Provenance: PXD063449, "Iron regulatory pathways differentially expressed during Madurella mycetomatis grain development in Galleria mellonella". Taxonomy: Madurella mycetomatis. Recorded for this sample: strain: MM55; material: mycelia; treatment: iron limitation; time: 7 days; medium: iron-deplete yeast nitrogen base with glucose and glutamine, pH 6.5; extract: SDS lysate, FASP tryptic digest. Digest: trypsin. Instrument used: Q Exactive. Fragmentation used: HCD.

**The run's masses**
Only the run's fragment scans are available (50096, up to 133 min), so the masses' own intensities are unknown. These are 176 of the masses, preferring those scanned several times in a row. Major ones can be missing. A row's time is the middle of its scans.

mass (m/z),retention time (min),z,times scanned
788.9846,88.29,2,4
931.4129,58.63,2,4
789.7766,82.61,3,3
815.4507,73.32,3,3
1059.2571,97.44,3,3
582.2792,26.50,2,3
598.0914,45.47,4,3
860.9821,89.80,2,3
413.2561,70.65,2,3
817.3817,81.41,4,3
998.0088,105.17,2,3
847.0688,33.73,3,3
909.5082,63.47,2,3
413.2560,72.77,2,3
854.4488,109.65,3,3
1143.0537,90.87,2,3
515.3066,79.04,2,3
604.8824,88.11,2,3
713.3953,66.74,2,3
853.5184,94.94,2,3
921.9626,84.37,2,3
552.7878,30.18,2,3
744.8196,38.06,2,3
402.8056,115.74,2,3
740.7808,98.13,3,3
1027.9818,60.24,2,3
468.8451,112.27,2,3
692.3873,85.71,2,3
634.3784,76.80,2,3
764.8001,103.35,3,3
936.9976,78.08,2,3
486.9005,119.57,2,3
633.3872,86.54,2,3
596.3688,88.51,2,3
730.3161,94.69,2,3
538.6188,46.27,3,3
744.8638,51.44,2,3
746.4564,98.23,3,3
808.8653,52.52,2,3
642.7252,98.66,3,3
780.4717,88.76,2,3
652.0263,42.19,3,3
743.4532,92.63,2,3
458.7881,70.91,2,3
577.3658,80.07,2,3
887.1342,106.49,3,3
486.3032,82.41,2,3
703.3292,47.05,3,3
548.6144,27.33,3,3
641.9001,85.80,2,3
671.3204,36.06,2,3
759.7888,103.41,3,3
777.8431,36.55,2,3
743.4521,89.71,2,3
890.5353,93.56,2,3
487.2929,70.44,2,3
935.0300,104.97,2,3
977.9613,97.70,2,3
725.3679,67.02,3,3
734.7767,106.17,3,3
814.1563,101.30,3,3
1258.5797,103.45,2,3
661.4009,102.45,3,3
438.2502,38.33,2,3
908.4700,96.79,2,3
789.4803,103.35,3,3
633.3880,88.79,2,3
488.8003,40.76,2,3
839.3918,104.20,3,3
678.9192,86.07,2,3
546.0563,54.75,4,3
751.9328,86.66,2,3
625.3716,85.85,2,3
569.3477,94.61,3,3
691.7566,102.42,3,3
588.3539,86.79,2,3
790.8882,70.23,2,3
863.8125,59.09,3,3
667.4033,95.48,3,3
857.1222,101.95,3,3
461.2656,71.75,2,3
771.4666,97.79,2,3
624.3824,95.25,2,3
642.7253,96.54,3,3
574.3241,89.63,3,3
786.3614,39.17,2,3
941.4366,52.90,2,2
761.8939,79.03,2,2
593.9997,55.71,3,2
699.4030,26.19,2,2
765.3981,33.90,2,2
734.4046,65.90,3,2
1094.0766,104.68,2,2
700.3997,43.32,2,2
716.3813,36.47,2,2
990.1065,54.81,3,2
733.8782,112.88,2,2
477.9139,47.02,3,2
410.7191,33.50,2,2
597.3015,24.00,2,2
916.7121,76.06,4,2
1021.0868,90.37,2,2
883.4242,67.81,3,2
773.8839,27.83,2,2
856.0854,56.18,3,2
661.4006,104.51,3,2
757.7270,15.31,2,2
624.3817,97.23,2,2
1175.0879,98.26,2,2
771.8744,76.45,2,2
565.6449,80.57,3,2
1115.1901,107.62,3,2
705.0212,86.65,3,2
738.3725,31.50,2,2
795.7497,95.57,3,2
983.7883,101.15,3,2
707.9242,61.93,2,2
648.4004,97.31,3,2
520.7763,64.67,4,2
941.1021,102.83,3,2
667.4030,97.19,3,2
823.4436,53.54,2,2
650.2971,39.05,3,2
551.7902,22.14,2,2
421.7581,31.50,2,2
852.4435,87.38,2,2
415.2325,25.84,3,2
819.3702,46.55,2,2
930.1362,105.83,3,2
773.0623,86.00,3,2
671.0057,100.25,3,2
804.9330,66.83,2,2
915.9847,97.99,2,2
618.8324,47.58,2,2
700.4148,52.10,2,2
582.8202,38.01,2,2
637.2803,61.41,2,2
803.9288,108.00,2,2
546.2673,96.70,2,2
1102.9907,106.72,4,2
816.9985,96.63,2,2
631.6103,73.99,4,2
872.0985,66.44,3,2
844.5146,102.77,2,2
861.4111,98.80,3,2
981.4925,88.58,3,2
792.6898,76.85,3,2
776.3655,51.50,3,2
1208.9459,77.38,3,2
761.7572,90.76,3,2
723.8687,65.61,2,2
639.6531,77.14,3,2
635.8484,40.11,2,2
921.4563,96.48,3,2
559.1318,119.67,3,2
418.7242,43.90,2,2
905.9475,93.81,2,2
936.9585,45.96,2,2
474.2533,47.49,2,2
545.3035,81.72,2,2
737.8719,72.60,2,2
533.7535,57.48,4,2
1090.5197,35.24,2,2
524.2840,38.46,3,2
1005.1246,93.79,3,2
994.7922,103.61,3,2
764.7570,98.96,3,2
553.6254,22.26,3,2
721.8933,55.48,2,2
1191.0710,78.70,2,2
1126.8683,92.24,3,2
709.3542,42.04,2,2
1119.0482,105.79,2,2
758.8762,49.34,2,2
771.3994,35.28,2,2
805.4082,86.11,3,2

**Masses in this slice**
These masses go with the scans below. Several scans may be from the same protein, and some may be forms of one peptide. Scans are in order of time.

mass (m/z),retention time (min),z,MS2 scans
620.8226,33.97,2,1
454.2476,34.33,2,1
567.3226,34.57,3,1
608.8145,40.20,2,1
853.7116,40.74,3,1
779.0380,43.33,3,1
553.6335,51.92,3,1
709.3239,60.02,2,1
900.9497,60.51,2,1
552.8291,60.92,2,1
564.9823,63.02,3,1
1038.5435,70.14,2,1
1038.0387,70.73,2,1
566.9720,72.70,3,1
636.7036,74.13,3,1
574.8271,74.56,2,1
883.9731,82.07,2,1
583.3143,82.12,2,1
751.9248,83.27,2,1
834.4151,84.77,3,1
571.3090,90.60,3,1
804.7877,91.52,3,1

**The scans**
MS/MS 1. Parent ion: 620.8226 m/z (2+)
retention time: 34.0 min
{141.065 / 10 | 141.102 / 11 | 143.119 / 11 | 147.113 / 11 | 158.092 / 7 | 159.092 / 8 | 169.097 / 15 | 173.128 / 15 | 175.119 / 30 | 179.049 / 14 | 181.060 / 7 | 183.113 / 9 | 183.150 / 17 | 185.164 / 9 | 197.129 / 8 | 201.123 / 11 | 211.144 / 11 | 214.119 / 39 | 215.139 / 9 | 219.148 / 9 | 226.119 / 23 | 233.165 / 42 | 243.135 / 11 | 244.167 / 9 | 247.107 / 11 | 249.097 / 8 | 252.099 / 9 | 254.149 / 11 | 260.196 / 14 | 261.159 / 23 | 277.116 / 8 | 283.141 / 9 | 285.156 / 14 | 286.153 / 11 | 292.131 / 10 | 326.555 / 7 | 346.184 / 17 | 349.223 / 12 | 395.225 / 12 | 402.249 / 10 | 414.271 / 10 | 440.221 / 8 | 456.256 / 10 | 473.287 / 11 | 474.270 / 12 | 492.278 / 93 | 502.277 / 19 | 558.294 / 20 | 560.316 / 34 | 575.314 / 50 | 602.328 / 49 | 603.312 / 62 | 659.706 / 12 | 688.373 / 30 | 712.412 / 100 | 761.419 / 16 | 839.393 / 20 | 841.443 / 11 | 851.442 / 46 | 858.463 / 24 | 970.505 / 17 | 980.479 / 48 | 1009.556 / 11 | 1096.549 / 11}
Potential peptides:
#1 LFEYQSAVQR 0.99
Peak annotations: {"175.119": "y1", "402.249": "y3", "473.287": "y4", "560.316": "y5", "688.373": "y6", "851.442": "y7", "980.479": "y8", "261.159": "b2", "839.393": "b7", "158.092": "y1-17", "286.153": "y2-17", "456.256": "y4-17", "233.165": "a2"}

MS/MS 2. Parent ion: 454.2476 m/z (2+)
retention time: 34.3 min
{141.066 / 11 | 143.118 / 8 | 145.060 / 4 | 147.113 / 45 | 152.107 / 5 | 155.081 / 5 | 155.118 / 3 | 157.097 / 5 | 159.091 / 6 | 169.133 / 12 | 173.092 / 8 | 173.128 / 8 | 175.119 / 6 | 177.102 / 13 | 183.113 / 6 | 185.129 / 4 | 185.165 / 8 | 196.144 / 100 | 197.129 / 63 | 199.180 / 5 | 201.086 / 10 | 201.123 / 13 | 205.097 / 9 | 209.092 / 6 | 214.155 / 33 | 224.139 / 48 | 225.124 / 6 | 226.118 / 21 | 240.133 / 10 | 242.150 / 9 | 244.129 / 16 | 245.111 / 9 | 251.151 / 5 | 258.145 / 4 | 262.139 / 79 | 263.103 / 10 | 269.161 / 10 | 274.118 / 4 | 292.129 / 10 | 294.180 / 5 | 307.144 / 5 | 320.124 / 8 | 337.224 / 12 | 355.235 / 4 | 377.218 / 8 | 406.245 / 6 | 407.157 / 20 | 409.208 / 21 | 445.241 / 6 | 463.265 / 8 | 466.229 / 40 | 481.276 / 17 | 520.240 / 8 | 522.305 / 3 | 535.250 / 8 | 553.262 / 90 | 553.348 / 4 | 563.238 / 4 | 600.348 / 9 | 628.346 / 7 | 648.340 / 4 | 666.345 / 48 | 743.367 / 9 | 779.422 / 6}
Potential peptides:
#1 QLLSGFDK 0.99
Peak annotations: {"147.113": "y1", "262.139": "y2", "409.208": "y3", "466.229": "y4", "553.262": "y5", "666.345": "y6", "779.422": "y7", "242.150": "b2", "355.235": "b3", "244.129": "y2-18", "245.111": "y2-17", "535.250": "y5-18", "648.340": "y6-18", "224.139": "b2-18", "225.124": "b2-17", "337.224": "b3-18", "481.276": "b5-18", "628.346": "b6-18", "743.367": "b7-18", "214.155": "a2", "445.241": "p-18^2", "145.060": "int. SG", "173.128": "int. LS-28", "177.102": "int. GF-28", "183.113": "int. LS-18", "201.123": "int. LS", "205.097": "int. GF", "240.133": "int. LSG-18", "258.145": "int. LSG", "263.103": "int. FD", "274.118": "int. SGF-18", "292.129": "int. SGF", "320.124": "int. GFD", "407.157": "int. SGFD"}

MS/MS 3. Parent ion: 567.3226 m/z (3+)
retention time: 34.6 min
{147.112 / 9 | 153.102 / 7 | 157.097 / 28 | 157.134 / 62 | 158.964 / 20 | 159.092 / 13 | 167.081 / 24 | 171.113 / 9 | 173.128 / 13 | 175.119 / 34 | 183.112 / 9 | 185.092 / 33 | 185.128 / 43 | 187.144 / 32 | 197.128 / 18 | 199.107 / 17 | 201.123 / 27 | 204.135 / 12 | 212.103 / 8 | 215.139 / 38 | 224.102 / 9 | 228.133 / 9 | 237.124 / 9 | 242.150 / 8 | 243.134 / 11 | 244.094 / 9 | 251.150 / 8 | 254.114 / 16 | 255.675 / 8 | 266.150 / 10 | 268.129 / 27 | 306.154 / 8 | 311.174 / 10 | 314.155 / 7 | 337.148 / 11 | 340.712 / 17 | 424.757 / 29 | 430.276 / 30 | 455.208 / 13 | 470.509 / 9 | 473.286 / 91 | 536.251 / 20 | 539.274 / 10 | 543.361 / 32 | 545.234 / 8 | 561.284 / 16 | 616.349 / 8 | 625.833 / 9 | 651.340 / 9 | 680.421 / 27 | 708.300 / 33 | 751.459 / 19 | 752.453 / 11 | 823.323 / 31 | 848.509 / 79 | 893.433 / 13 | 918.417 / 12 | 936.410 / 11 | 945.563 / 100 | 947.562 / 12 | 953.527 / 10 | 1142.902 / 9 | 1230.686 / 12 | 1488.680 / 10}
Potential peptides:
#1 ALTPSPSTPPAHLALAR 0.99
Peak annotations: {"175.119": "y1", "430.276": "y4", "543.361": "y5", "680.421": "y6", "340.712": "y6^2", "751.459": "y7", "848.509": "y8", "424.757": "y8^2", "945.563": "y9", "473.286": "y9^2", "1230.686": "y12", "185.128": "b2", "157.134": "a2", "157.097": "int. PS-28", "167.081": "int. PS-18", "171.113": "int. TP-28", "185.092": "int. PS", "187.144": "int. LT-28", "197.128": "int. LT-18", "199.107": "int. TP", "215.139": "int. LT", "251.150": "int. HL", "266.150": "int. PPA", "306.154": "int. PAH"}

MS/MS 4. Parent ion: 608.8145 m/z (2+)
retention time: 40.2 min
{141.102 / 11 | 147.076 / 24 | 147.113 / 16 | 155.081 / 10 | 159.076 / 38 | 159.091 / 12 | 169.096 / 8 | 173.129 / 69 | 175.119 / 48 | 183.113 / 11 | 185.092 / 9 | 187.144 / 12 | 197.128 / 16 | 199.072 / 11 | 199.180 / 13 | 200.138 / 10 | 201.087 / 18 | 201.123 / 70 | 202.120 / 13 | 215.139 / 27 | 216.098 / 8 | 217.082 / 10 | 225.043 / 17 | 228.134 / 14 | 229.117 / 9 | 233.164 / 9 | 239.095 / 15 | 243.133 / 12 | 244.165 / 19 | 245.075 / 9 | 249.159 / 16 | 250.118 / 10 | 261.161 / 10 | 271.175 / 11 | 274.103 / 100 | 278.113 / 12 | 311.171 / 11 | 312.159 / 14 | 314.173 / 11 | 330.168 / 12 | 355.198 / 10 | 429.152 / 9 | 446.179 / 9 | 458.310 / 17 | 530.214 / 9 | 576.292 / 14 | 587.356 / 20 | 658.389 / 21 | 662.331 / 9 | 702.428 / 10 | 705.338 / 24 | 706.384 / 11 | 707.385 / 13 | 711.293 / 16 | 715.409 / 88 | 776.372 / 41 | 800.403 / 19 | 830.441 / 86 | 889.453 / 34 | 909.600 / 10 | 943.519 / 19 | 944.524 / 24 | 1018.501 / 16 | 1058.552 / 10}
Potential peptides:
#1 TGDLDGAEAVLR 0.99
Peak annotations: {"175.119": "y1", "458.310": "y4", "587.356": "y5", "658.389": "y6", "715.409": "y7", "830.441": "y8", "943.519": "y9", "1058.552": "y10", "159.076": "b2", "274.103": "b3", "271.175": "y2-17"}

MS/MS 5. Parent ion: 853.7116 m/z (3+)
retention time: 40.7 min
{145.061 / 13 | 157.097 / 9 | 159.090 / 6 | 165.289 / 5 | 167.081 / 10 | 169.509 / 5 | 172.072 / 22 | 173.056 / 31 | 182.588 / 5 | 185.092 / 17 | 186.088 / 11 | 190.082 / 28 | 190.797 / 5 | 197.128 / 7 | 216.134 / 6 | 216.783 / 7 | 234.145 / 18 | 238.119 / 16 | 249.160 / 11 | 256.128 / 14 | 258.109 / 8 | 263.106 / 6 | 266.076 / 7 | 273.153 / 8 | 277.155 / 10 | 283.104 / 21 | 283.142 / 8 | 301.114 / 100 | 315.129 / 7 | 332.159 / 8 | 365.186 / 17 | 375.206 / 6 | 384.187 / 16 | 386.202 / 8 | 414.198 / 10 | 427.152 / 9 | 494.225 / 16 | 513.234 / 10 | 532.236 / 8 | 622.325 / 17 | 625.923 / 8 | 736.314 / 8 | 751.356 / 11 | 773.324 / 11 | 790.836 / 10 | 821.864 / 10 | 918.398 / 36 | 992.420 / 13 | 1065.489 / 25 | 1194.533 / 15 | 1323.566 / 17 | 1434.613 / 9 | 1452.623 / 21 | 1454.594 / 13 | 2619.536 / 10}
Potential peptides:
#1 DGQIYFPSAQEEEGEQEKEMSK 0.99
Peak annotations: {"234.145": "y2", "365.186": "y3", "494.225": "y4", "622.325": "y5", "751.356": "y6", "1065.489": "y9", "1194.533": "y10", "1323.566": "y11", "1452.623": "y12", "790.836": "y13^2", "918.398": "y16^2", "173.056": "b2", "301.114": "b3", "414.198": "b4", "216.134": "y2-18", "1434.613": "y12-18", "283.104": "b3-18", "145.061": "a2", "386.202": "a4", "157.097": "int. PS-28", "167.081": "int. PS-18", "185.092": "int. PS", "186.088": "int. GQ", "238.119": "int. PSA-18", "249.160": "int. IY-28", "256.128": "int. PSA", "258.109": "int. QE", "277.155": "int. IY", "315.129": "int. GEQ", "332.159": "int. FPS", "384.187": "int. PSAQ"}

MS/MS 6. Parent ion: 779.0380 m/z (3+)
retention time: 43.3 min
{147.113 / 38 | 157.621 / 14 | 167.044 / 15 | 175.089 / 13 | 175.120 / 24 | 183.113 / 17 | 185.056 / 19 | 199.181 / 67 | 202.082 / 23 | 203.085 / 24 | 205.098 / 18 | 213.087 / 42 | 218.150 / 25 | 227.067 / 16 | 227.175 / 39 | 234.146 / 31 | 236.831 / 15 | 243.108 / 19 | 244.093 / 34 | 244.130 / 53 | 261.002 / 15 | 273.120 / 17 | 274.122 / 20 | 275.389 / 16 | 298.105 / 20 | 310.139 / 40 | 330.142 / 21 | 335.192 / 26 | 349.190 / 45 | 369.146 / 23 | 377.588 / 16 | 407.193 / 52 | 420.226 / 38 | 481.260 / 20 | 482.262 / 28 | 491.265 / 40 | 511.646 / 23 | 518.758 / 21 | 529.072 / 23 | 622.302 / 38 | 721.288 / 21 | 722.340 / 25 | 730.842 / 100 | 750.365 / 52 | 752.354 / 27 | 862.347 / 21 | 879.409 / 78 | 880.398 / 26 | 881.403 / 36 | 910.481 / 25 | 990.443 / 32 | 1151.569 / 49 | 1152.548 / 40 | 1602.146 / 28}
Potential peptides:
#1 LLSNQSGQVSNEAQEGAMAAMAK 0.90
Peak annotations: {"147.113": "y1", "218.150": "y2", "349.190": "y3", "420.226": "y4", "491.265": "y5", "622.302": "y6", "750.365": "y8", "879.409": "y9", "227.175": "b2", "990.443": "y10-17", "881.403": "y18-18^2", "199.181": "a2", "273.120": "int. QSG", "274.122": "int. AMA", "330.142": "int. SNQ"}

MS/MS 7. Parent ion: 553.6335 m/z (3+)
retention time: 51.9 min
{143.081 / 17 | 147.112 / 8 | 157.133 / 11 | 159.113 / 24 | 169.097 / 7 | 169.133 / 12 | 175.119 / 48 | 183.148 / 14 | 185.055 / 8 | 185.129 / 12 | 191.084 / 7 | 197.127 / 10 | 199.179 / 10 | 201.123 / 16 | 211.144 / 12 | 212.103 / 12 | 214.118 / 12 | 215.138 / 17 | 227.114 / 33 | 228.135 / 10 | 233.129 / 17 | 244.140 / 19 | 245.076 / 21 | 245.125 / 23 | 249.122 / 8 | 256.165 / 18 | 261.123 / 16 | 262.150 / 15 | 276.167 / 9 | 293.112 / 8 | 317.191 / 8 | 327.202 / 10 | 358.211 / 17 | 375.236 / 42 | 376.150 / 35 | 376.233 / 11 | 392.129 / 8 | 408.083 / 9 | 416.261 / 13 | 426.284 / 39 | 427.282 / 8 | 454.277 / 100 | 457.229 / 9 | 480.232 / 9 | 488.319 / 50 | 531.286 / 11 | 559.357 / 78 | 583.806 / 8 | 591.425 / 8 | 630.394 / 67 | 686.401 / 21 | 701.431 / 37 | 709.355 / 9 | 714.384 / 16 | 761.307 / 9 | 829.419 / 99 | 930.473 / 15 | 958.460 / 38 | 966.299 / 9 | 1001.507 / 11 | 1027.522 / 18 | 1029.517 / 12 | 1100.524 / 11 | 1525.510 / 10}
Potential peptides:
#1 SRPLPYDEAAALLSR 0.99
Peak annotations: {"175.119": "y1", "262.150": "y2", "375.236": "y3", "488.319": "y4", "559.357": "y5", "630.394": "y6", "701.431": "y7", "244.140": "b2", "454.277": "b4", "276.167": "b5^2", "714.384": "b6", "829.419": "b7", "958.460": "b8", "1100.524": "b10", "245.125": "y2-17", "358.211": "y3-17", "227.114": "b2-17", "426.284": "a4", "686.401": "a6", "930.473": "a8", "143.081": "int. AA", "157.133": "int. AL-28", "183.148": "int. PL-28", "185.129": "int. AL", "201.123": "int. LS", "211.144": "int. PL", "214.118": "int. AAA", "233.129": "int. PY-28", "245.076": "int. DE", "256.165": "int. AAL", "261.123": "int. PY", "327.202": "int. AAAL", "376.150": "int. PYD"}

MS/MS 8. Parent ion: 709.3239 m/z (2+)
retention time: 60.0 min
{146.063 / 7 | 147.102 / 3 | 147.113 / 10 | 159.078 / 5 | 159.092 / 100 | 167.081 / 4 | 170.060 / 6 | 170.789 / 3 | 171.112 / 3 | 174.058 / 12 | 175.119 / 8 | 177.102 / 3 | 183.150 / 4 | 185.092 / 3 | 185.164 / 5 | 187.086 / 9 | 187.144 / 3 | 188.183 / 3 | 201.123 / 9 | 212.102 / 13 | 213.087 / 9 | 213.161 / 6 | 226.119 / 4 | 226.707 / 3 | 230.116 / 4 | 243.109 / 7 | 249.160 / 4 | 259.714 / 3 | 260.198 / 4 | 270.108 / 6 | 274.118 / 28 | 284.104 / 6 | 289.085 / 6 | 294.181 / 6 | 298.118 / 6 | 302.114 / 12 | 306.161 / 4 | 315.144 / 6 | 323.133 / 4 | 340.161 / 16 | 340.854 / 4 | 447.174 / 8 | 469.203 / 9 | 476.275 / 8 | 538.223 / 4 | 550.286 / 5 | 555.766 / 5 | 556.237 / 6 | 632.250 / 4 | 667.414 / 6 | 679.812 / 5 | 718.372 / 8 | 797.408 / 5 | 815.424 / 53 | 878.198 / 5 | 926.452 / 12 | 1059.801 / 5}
Potential peptides:
#1 [Acetyl]-MDWQPNQESLK 0.99
Peak annotations: {"147.113": "y1", "260.198": "y2", "476.275": "y4", "718.372": "y6", "815.424": "y7", "174.058": "b1", "289.085": "b2", "797.408": "y7-18", "926.452": "y8-17", "146.063": "a1", "447.174": "a3", "201.123": "int. SL", "212.102": "int. PN", "226.119": "int. QP", "243.109": "int. NQ", "274.118": "int. DW-28", "302.114": "int. DW", "315.144": "int. WQ", "340.161": "int. QPN", "469.203": "int. PNQE", "556.237": "int. PNQES", "159.092": "immonium W"}

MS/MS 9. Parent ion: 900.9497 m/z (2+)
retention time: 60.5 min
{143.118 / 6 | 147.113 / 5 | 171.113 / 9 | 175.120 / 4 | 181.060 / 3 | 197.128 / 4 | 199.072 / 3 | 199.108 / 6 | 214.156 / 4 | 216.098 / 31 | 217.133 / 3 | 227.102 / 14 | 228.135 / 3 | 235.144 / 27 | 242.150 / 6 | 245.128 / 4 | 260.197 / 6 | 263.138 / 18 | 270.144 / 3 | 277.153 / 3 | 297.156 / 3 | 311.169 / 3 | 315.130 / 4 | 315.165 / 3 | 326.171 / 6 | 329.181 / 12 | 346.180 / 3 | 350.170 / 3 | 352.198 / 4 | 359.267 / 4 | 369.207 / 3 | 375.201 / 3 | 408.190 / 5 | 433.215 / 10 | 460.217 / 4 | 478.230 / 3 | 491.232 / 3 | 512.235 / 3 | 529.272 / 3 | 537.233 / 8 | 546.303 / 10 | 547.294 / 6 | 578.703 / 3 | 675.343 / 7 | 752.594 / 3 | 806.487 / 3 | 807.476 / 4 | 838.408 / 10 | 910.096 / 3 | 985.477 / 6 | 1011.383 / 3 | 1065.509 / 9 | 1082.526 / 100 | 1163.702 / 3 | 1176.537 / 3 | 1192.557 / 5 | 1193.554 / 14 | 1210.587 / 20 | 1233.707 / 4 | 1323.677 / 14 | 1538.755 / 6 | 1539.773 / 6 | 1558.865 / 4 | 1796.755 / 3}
Potential peptides:
#1 YVSQLQPFYEISGGGR 0.99
Peak annotations: {"175.120": "y1", "346.180": "y4", "433.215": "y5", "546.303": "y6", "675.343": "y7", "838.408": "y8", "985.477": "y9", "1082.526": "y10", "1210.587": "y11", "1323.677": "y12", "1538.755": "y14", "263.138": "b2", "350.170": "b3", "478.230": "b4", "529.272": "y6-17", "1065.509": "y10-17", "1193.554": "y11-17", "245.128": "b2-18", "460.217": "b4-18", "235.144": "a2", "214.156": "int. QL-28", "216.098": "int. SQ", "242.150": "int. QL", "297.156": "int. VSQ-18", "311.169": "int. SQL-18", "315.165": "int. VSQ", "329.181": "int. SQL", "408.190": "int. PFY", "537.233": "int. PFYE"}

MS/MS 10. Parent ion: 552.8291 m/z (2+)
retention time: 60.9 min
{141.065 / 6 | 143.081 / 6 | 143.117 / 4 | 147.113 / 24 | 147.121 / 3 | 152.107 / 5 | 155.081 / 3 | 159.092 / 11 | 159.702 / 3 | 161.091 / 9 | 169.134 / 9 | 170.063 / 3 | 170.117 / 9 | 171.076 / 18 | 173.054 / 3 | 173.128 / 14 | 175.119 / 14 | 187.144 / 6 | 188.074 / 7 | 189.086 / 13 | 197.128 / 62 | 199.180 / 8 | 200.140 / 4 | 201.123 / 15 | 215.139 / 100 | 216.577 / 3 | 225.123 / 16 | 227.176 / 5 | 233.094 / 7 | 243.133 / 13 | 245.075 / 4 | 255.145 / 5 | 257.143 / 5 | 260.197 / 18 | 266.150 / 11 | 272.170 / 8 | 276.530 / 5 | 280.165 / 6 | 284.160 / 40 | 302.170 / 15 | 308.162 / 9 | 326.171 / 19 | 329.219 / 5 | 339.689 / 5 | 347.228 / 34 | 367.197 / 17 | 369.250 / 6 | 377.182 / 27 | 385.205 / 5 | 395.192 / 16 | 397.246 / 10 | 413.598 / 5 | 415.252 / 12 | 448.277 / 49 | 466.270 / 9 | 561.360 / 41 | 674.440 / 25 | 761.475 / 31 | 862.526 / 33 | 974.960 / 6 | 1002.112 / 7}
Potential peptides:
#1 ELTSLLTSLK 0.99
Peak annotations: {"147.113": "y1", "260.197": "y2", "347.228": "y3", "448.277": "y4", "561.360": "y5", "674.440": "y6", "761.475": "y7", "862.526": "y8", "243.133": "b2", "329.219": "y3-18", "225.123": "b2-18", "326.171": "b3-18", "215.139": "a2", "161.091": "int. TS-28", "171.076": "int. TS-18", "173.128": "int. SL-28", "189.086": "int. TS", "199.180": "int. LL-28", "201.123": "int. SL", "227.176": "int. LL", "284.160": "int. LTS-18", "302.170": "int. LTS", "415.252": "int. LTSL"}

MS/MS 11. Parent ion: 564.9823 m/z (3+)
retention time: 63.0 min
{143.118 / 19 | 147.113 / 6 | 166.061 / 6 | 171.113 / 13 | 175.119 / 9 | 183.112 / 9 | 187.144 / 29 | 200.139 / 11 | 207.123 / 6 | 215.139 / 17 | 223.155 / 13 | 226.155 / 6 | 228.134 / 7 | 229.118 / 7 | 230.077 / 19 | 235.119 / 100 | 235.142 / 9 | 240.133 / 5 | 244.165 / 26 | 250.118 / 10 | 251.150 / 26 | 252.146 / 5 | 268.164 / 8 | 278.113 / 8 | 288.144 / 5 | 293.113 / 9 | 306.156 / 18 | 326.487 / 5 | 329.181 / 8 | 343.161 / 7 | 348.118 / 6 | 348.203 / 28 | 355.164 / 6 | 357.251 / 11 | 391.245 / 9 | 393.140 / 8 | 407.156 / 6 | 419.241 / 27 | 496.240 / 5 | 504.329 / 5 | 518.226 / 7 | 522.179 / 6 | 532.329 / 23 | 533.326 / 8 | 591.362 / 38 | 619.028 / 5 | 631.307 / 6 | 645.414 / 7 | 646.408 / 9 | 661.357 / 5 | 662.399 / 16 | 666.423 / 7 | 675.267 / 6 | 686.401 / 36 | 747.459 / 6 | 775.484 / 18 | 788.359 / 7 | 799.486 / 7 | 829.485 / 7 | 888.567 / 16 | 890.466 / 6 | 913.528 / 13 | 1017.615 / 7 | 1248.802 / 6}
Potential peptides:
#1 LGLDNYELLAPHLPK 0.99
Peak annotations: {"147.113": "y1", "244.165": "y2", "357.251": "y3", "591.362": "y5", "662.399": "y6", "775.484": "y7", "888.567": "y8", "1017.615": "y9", "171.113": "b2", "226.155": "y2-18", "496.240": "b5-17", "143.118": "a2", "306.156": "int. APH", "343.161": "int. LDN", "348.203": "int. PHL", "393.140": "int. DNY", "407.156": "int. NYE"}
Further peaks fit a co-eluting peptide: TLNLPAVLMR (2+), giving y1 175.119, b2 215.139, b3 329.181, y3 419.241, y6 686.401, y7 799.486, y8 913.528

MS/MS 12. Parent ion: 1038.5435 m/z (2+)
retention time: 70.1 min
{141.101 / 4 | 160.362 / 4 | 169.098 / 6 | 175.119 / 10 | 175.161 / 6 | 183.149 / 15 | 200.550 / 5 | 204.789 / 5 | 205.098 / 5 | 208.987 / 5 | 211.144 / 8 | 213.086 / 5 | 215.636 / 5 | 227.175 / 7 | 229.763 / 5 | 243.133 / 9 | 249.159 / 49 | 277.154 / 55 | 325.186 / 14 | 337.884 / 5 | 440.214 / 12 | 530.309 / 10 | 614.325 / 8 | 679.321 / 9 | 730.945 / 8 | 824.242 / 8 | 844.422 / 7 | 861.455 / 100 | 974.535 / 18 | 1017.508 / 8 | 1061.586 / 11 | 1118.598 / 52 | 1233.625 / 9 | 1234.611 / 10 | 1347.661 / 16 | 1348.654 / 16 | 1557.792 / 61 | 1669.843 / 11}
Potential peptides:
#1 YLLEPLNDGSLPAYNIQR 0.99
Peak annotations: {"175.119": "y1", "530.309": "y4", "861.455": "y7", "974.535": "y8", "1061.586": "y9", "1118.598": "y10", "1233.625": "y11", "1347.661": "y12", "1557.792": "y14", "277.154": "b2", "844.422": "y7-17", "1669.843": "y15-17", "249.159": "a2", "141.101": "int. PA-28", "169.098": "int. PA", "183.149": "int. PL-28", "211.144": "int. PL", "227.175": "int. LL", "243.133": "int. LE", "325.186": "int. PLN", "440.214": "int. PLND", "1348.654": "y12 13C"}

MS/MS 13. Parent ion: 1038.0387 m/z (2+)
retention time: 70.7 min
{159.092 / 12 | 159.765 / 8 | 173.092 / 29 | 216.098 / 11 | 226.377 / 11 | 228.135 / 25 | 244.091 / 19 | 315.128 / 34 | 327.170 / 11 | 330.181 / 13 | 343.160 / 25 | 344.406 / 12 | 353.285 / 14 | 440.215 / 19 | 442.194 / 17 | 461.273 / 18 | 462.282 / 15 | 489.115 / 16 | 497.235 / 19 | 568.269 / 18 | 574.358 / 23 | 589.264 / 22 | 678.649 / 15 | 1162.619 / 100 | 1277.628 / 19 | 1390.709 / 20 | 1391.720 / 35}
Potential peptides:
#1 TAVQDAVLDPETNFLQSVK 0.90
Peak annotations: {"461.273": "y4", "574.358": "y5", "1162.619": "y10", "1277.628": "y11", "1390.709": "y12", "173.092": "b2", "497.235": "b5-18", "568.269": "b6-18", "216.098": "int. TN", "228.135": "int. VQ", "244.091": "int. QD", "315.128": "int. QDA", "343.160": "int. VQD", "442.194": "int. PETN", "589.264": "int. PETNF"}

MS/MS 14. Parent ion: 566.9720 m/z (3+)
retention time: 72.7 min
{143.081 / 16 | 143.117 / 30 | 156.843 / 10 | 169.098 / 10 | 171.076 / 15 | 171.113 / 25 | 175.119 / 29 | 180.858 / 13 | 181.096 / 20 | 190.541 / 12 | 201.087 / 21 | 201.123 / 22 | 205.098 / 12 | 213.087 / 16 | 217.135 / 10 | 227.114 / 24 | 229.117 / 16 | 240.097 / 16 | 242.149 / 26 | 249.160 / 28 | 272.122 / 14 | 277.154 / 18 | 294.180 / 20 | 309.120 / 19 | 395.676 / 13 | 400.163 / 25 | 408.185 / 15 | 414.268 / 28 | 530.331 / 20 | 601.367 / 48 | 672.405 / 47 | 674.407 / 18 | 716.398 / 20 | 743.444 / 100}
Potential peptides:
#1 EQSVAAAEAVAAAELLR 0.90
Peak annotations: {"175.119": "y1", "530.331": "y4", "601.367": "y5", "672.405": "y6", "743.444": "y7", "240.097": "b2-18", "242.149": "int. VAA", "272.122": "int. AAE"}

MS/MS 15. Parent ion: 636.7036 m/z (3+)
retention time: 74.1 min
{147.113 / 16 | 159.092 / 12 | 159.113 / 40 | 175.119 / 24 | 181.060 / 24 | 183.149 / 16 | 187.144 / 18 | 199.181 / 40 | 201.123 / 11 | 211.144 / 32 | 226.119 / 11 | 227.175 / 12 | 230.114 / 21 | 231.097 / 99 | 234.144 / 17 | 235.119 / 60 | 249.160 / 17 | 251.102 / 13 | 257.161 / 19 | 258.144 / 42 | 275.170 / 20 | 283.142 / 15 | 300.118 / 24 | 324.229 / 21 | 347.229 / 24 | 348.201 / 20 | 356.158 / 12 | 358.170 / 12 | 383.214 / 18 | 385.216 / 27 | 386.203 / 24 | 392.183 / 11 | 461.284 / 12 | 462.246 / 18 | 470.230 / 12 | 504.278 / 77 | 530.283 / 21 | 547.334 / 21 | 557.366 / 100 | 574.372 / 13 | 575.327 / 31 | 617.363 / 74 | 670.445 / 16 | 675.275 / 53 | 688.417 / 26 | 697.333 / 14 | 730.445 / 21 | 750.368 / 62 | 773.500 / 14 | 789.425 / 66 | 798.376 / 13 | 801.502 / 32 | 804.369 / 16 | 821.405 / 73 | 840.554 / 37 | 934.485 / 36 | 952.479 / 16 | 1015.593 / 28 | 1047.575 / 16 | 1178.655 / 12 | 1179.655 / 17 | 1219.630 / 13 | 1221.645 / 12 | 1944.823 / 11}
Potential peptides:
#1 LLPHLGGLVDYIITQQK 0.99
Peak annotations: {"147.113": "y1", "275.170": "y2", "504.278": "y4", "617.363": "y5", "730.445": "y6", "227.175": "b2", "324.229": "b3", "461.284": "b4", "574.372": "b5", "688.417": "b7", "801.502": "b8", "1015.593": "b10", "1178.655": "b11", "257.161": "y2-18", "258.144": "y2-17", "385.216": "y3-18", "386.203": "y3-17", "199.181": "a2", "773.500": "a8", "348.201": "int. LPH", "358.170": "int. TQQ", "392.183": "int. DYI", "462.246": "int. PHLGG", "575.327": "int. PHLGGL", "1179.655": "b11 13C"}

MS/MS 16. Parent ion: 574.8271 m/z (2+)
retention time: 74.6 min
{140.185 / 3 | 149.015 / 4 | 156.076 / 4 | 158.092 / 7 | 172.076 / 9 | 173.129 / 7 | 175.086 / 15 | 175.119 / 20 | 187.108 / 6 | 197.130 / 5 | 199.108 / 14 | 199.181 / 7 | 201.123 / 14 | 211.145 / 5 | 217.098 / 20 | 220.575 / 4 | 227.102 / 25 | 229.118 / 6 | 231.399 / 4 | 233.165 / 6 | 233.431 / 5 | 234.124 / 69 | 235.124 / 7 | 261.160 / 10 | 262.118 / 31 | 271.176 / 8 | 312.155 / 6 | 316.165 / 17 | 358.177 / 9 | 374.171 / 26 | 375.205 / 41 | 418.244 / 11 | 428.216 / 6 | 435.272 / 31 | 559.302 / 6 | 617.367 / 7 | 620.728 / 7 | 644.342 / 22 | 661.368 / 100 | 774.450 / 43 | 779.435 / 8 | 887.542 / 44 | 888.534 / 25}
Potential peptides:
#1 NFLLPEFIR 0.99
Peak annotations: {"175.119": "y1", "435.272": "y3", "661.368": "y5", "774.450": "y6", "887.542": "y7", "262.118": "b2", "375.205": "b3", "158.092": "y1-17", "271.176": "y2-17", "418.244": "y3-17", "644.342": "y5-17", "358.177": "b3-17", "234.124": "a2", "199.108": "int. PE-28", "211.145": "int. LP", "227.102": "int. PE", "233.165": "int. FL-28", "261.160": "int. FL", "374.171": "int. PEF"}

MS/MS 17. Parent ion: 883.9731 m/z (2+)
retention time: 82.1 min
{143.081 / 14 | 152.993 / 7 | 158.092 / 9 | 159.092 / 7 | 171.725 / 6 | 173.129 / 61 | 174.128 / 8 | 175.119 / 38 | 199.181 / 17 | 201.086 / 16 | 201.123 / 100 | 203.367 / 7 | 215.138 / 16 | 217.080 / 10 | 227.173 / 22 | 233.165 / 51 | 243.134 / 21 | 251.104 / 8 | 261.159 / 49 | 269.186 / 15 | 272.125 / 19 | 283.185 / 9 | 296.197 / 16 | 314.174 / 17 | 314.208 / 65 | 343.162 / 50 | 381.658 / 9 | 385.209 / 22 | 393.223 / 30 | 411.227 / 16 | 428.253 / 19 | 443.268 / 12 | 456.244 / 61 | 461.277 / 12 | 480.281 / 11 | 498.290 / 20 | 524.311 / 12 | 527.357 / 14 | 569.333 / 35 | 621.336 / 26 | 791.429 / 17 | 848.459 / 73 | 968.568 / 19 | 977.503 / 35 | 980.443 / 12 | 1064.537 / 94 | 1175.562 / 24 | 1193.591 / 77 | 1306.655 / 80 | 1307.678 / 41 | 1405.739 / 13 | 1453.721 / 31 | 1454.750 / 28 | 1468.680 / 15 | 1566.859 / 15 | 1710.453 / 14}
Potential peptides:
#1 SLLFLESEGAVVEFAR 0.99
Peak annotations: {"175.119": "y1", "393.223": "y3", "621.336": "y5", "848.459": "y8", "977.503": "y9", "1064.537": "y10", "1193.591": "y11", "1306.655": "y12", "1453.721": "y13", "201.123": "b2", "314.208": "b3", "461.277": "b4", "158.092": "y1-17", "1175.562": "y11-18", "296.197": "b3-18", "443.268": "b4-18", "173.129": "a2", "199.181": "int. LL-28", "215.138": "int. LE-28", "217.080": "int. ES", "227.173": "int. LL", "233.165": "int. LF-28", "243.134": "int. LE", "261.159": "int. LF"}

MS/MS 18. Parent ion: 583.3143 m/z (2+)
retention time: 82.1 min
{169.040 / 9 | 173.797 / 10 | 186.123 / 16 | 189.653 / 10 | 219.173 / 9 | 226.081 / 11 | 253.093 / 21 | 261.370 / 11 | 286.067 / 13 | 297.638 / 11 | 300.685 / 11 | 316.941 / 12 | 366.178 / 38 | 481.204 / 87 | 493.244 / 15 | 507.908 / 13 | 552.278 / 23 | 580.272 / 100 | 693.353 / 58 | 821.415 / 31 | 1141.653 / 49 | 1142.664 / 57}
Potential peptides:
#1 DLHDVLQNVL 0.99
Peak annotations: {"366.178": "b3", "481.204": "b4", "580.272": "b5", "693.353": "b6", "821.415": "b7", "552.278": "a5", "253.093": "int. HD"}

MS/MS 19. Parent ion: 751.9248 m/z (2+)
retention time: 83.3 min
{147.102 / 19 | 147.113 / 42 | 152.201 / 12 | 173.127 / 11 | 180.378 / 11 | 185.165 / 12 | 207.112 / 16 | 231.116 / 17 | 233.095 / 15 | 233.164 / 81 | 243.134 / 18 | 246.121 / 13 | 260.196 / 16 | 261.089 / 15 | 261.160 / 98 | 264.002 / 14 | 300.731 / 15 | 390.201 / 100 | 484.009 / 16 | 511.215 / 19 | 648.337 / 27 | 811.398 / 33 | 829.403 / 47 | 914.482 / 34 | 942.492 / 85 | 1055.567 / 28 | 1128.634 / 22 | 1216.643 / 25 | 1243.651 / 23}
Potential peptides:
#1 [Acetyl]-AERELTSLLTSLK 0.90
Peak annotations: {"147.113": "y1", "260.196": "y2", "829.403": "b7", "942.492": "b8", "1055.567": "b9", "1243.651": "b11", "511.215": "b4-17", "811.398": "b7-18"}

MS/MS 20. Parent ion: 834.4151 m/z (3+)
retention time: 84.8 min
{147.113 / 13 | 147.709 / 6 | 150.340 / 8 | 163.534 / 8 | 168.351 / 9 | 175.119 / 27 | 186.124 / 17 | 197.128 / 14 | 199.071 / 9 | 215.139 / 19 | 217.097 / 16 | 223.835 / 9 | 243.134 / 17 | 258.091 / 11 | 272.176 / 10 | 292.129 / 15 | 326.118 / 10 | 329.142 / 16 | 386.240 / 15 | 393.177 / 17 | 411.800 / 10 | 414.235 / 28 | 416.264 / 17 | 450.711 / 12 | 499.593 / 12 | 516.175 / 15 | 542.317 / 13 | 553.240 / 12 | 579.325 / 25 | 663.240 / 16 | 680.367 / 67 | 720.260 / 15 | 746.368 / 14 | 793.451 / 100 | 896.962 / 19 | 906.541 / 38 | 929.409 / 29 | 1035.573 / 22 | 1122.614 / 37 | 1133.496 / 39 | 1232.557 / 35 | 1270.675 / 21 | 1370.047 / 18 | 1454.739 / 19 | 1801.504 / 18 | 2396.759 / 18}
Potential peptides:
#1 KGEVPC[Carbamidomethyl]EEFGVFSEILTYQIR 0.99
Peak annotations: {"175.119": "y1", "416.264": "y3", "579.325": "y4", "680.367": "y5", "793.451": "y6", "906.541": "y7", "1035.573": "y8", "1122.614": "y9", "186.124": "b2", "414.235": "b4", "929.409": "b8", "1133.496": "b10", "1232.557": "b11", "386.240": "a4", "197.128": "int. VP", "215.139": "int. LT", "243.134": "int. EI", "258.091": "int. PC[Carbamidomethyl]", "292.129": "int. YQ", "393.177": "int. TYQ", "516.175": "int. PC[Carbamidomethyl]EE", "663.240": "int. PC[Carbamidomethyl]EEF"}

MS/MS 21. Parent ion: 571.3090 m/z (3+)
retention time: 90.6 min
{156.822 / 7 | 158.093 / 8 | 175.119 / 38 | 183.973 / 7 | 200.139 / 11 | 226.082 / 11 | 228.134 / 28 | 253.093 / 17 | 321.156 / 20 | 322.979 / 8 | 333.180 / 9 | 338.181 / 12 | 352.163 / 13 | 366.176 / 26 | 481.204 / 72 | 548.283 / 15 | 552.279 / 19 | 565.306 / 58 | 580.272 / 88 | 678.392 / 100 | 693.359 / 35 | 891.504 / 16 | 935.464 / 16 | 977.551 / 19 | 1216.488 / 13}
Compared with scan 18, this peptide measures about 546.29 Da heavier. Shared peaks include scan 18's b3, b4, b5 and b6.
Potential peptides:
#1 DLHDVLQNVLNIYR 0.99
Peak annotations: {"175.119": "y1", "338.181": "y2", "565.306": "y4", "678.392": "y5", "891.504": "y7", "366.176": "b3", "481.204": "b4", "580.272": "b5", "693.359": "b6", "935.464": "b8", "158.093": "y1-17", "321.156": "y2-17", "548.283": "y4-17", "552.279": "a5", "200.139": "int. LN-28", "228.134": "int. LN", "253.093": "int. HD", "352.163": "int. HDV"}

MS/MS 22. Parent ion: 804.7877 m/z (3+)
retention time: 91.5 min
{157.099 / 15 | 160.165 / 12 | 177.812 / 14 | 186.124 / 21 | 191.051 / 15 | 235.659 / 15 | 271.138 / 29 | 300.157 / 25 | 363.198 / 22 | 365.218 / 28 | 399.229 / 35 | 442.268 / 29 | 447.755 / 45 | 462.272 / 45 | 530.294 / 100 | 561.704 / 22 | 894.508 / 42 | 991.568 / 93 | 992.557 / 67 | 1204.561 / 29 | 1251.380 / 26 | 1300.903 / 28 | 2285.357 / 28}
Potential peptides:
#1 GVNVDALIEAGVAVLPPPAVPTQGK 0.90
Peak annotations: {"530.294": "y5", "399.229": "y8^2", "894.508": "y9", "447.755": "y9^2", "991.568": "y10", "157.099": "b2", "271.138": "b3", "186.124": "y2-18", "300.157": "int. DAL", "365.218": "int. PPAV", "462.272": "int. PPPAV"}

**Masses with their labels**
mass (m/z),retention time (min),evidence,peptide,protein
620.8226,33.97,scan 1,LFEYQSAVQR,Signal recognition particle subunit SRP72 (A0A175WDA7)
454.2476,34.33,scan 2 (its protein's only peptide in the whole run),QLLSGFDK,Acyl carrier protein (A0A175VX01) (rests on one peptide)
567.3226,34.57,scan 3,ALTPSPSTPPAHLALAR,PCI domain-containing protein (A0A175VVG9)
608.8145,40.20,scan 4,TGDLDGAEAVLR,Signal recognition particle subunit SRP72 (A0A175WDA7)
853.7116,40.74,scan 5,DGQIYFPSAQEEEGEQEKEMSK,PCI domain-containing protein (A0A175VVG9)
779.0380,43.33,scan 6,LLSNQSGQVSNEAQEGAMAAMAK,Importin subunit beta-2 (A0A175VPQ5)
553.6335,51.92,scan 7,SRPLPYDEAAALLSR,PCI domain-containing protein (A0A175VVG9)
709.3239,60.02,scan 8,[Acetyl]-MDWQPNQESLK,Importin subunit beta-2 (A0A175VPQ5)
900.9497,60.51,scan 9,YVSQLQPFYEISGGGR,PCI domain-containing protein (A0A175VVG9)
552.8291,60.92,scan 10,ELTSLLTSLK,PCI domain-containing protein (A0A175VVG9)
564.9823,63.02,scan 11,LGLDNYELLAPHLPK,Importin subunit beta-2 (A0A175VPQ5)
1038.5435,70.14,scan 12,YLLEPLNDGSLPAYNIQR,Transcription factor iws-1 (A0A175VNK8)
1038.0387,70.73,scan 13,TAVQDAVLDPETNFLQSVK,Transcription factor iws-1 (A0A175VNK8)
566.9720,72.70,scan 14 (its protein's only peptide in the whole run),EQSVAAAEAVAAAELLR,Tip elongation aberrant protein 1 (A0A175VYU4) (rests on one peptide)
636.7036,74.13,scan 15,LLPHLGGLVDYIITQQK,Importin subunit beta-2 (A0A175VPQ5)
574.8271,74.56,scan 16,NFLLPEFIR,Importin subunit beta-2 (A0A175VPQ5)
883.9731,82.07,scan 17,SLLFLESEGAVVEFAR,PCI domain-containing protein (A0A175VVG9)
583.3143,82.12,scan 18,DLHDVLQNVL,Importin subunit beta-2 (A0A175VPQ5)
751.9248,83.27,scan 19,[Acetyl]-AERELTSLLTSLK,PCI domain-containing protein (A0A175VVG9)
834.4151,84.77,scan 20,KGEVPC[Carbamidomethyl]EEFGVFSEILTYQIR,PCI domain-containing protein (A0A175VVG9)
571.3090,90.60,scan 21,DLHDVLQNVLNIYR,Importin subunit beta-2 (A0A175VPQ5)
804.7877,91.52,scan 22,GVNVDALIEAGVAVLPPPAVPTQGK,Signal recognition particle subunit SRP72 (A0A175WDA7)

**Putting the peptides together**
- Scans 1, 4 and 22: 3 peptides of Signal recognition particle subunit SRP72 (MMYC01_200702, A0A175WDA7). These scans cover residues 88-99, 304-313 and 542-566 of its 676 residues.
- Scans 3, 5, 7, 9, 10, 17, 19 and 20: 8 peptides of PCI domain-containing protein (MMYC01_208619, A0A175VVG9). These scans cover residues 2-29, 39-55, 77-92, 173-193, 214-229 and 237-258 of its 275 residues.
- Scans 6, 8, 11, 15, 16, 18 and 21: 7 peptides of Importin subunit beta-2 (MMYC01_206911, A0A175VPQ5). These scans cover residues 1-11, 144-166, 186-194, 263-279, 825-839 and 901-914 of its 941 residues.
- Scans 12 and 13: 2 peptides of Transcription factor iws-1 (MMYC01_210265, A0A175VNK8). These scans cover residues 227-263 of its 431 residues.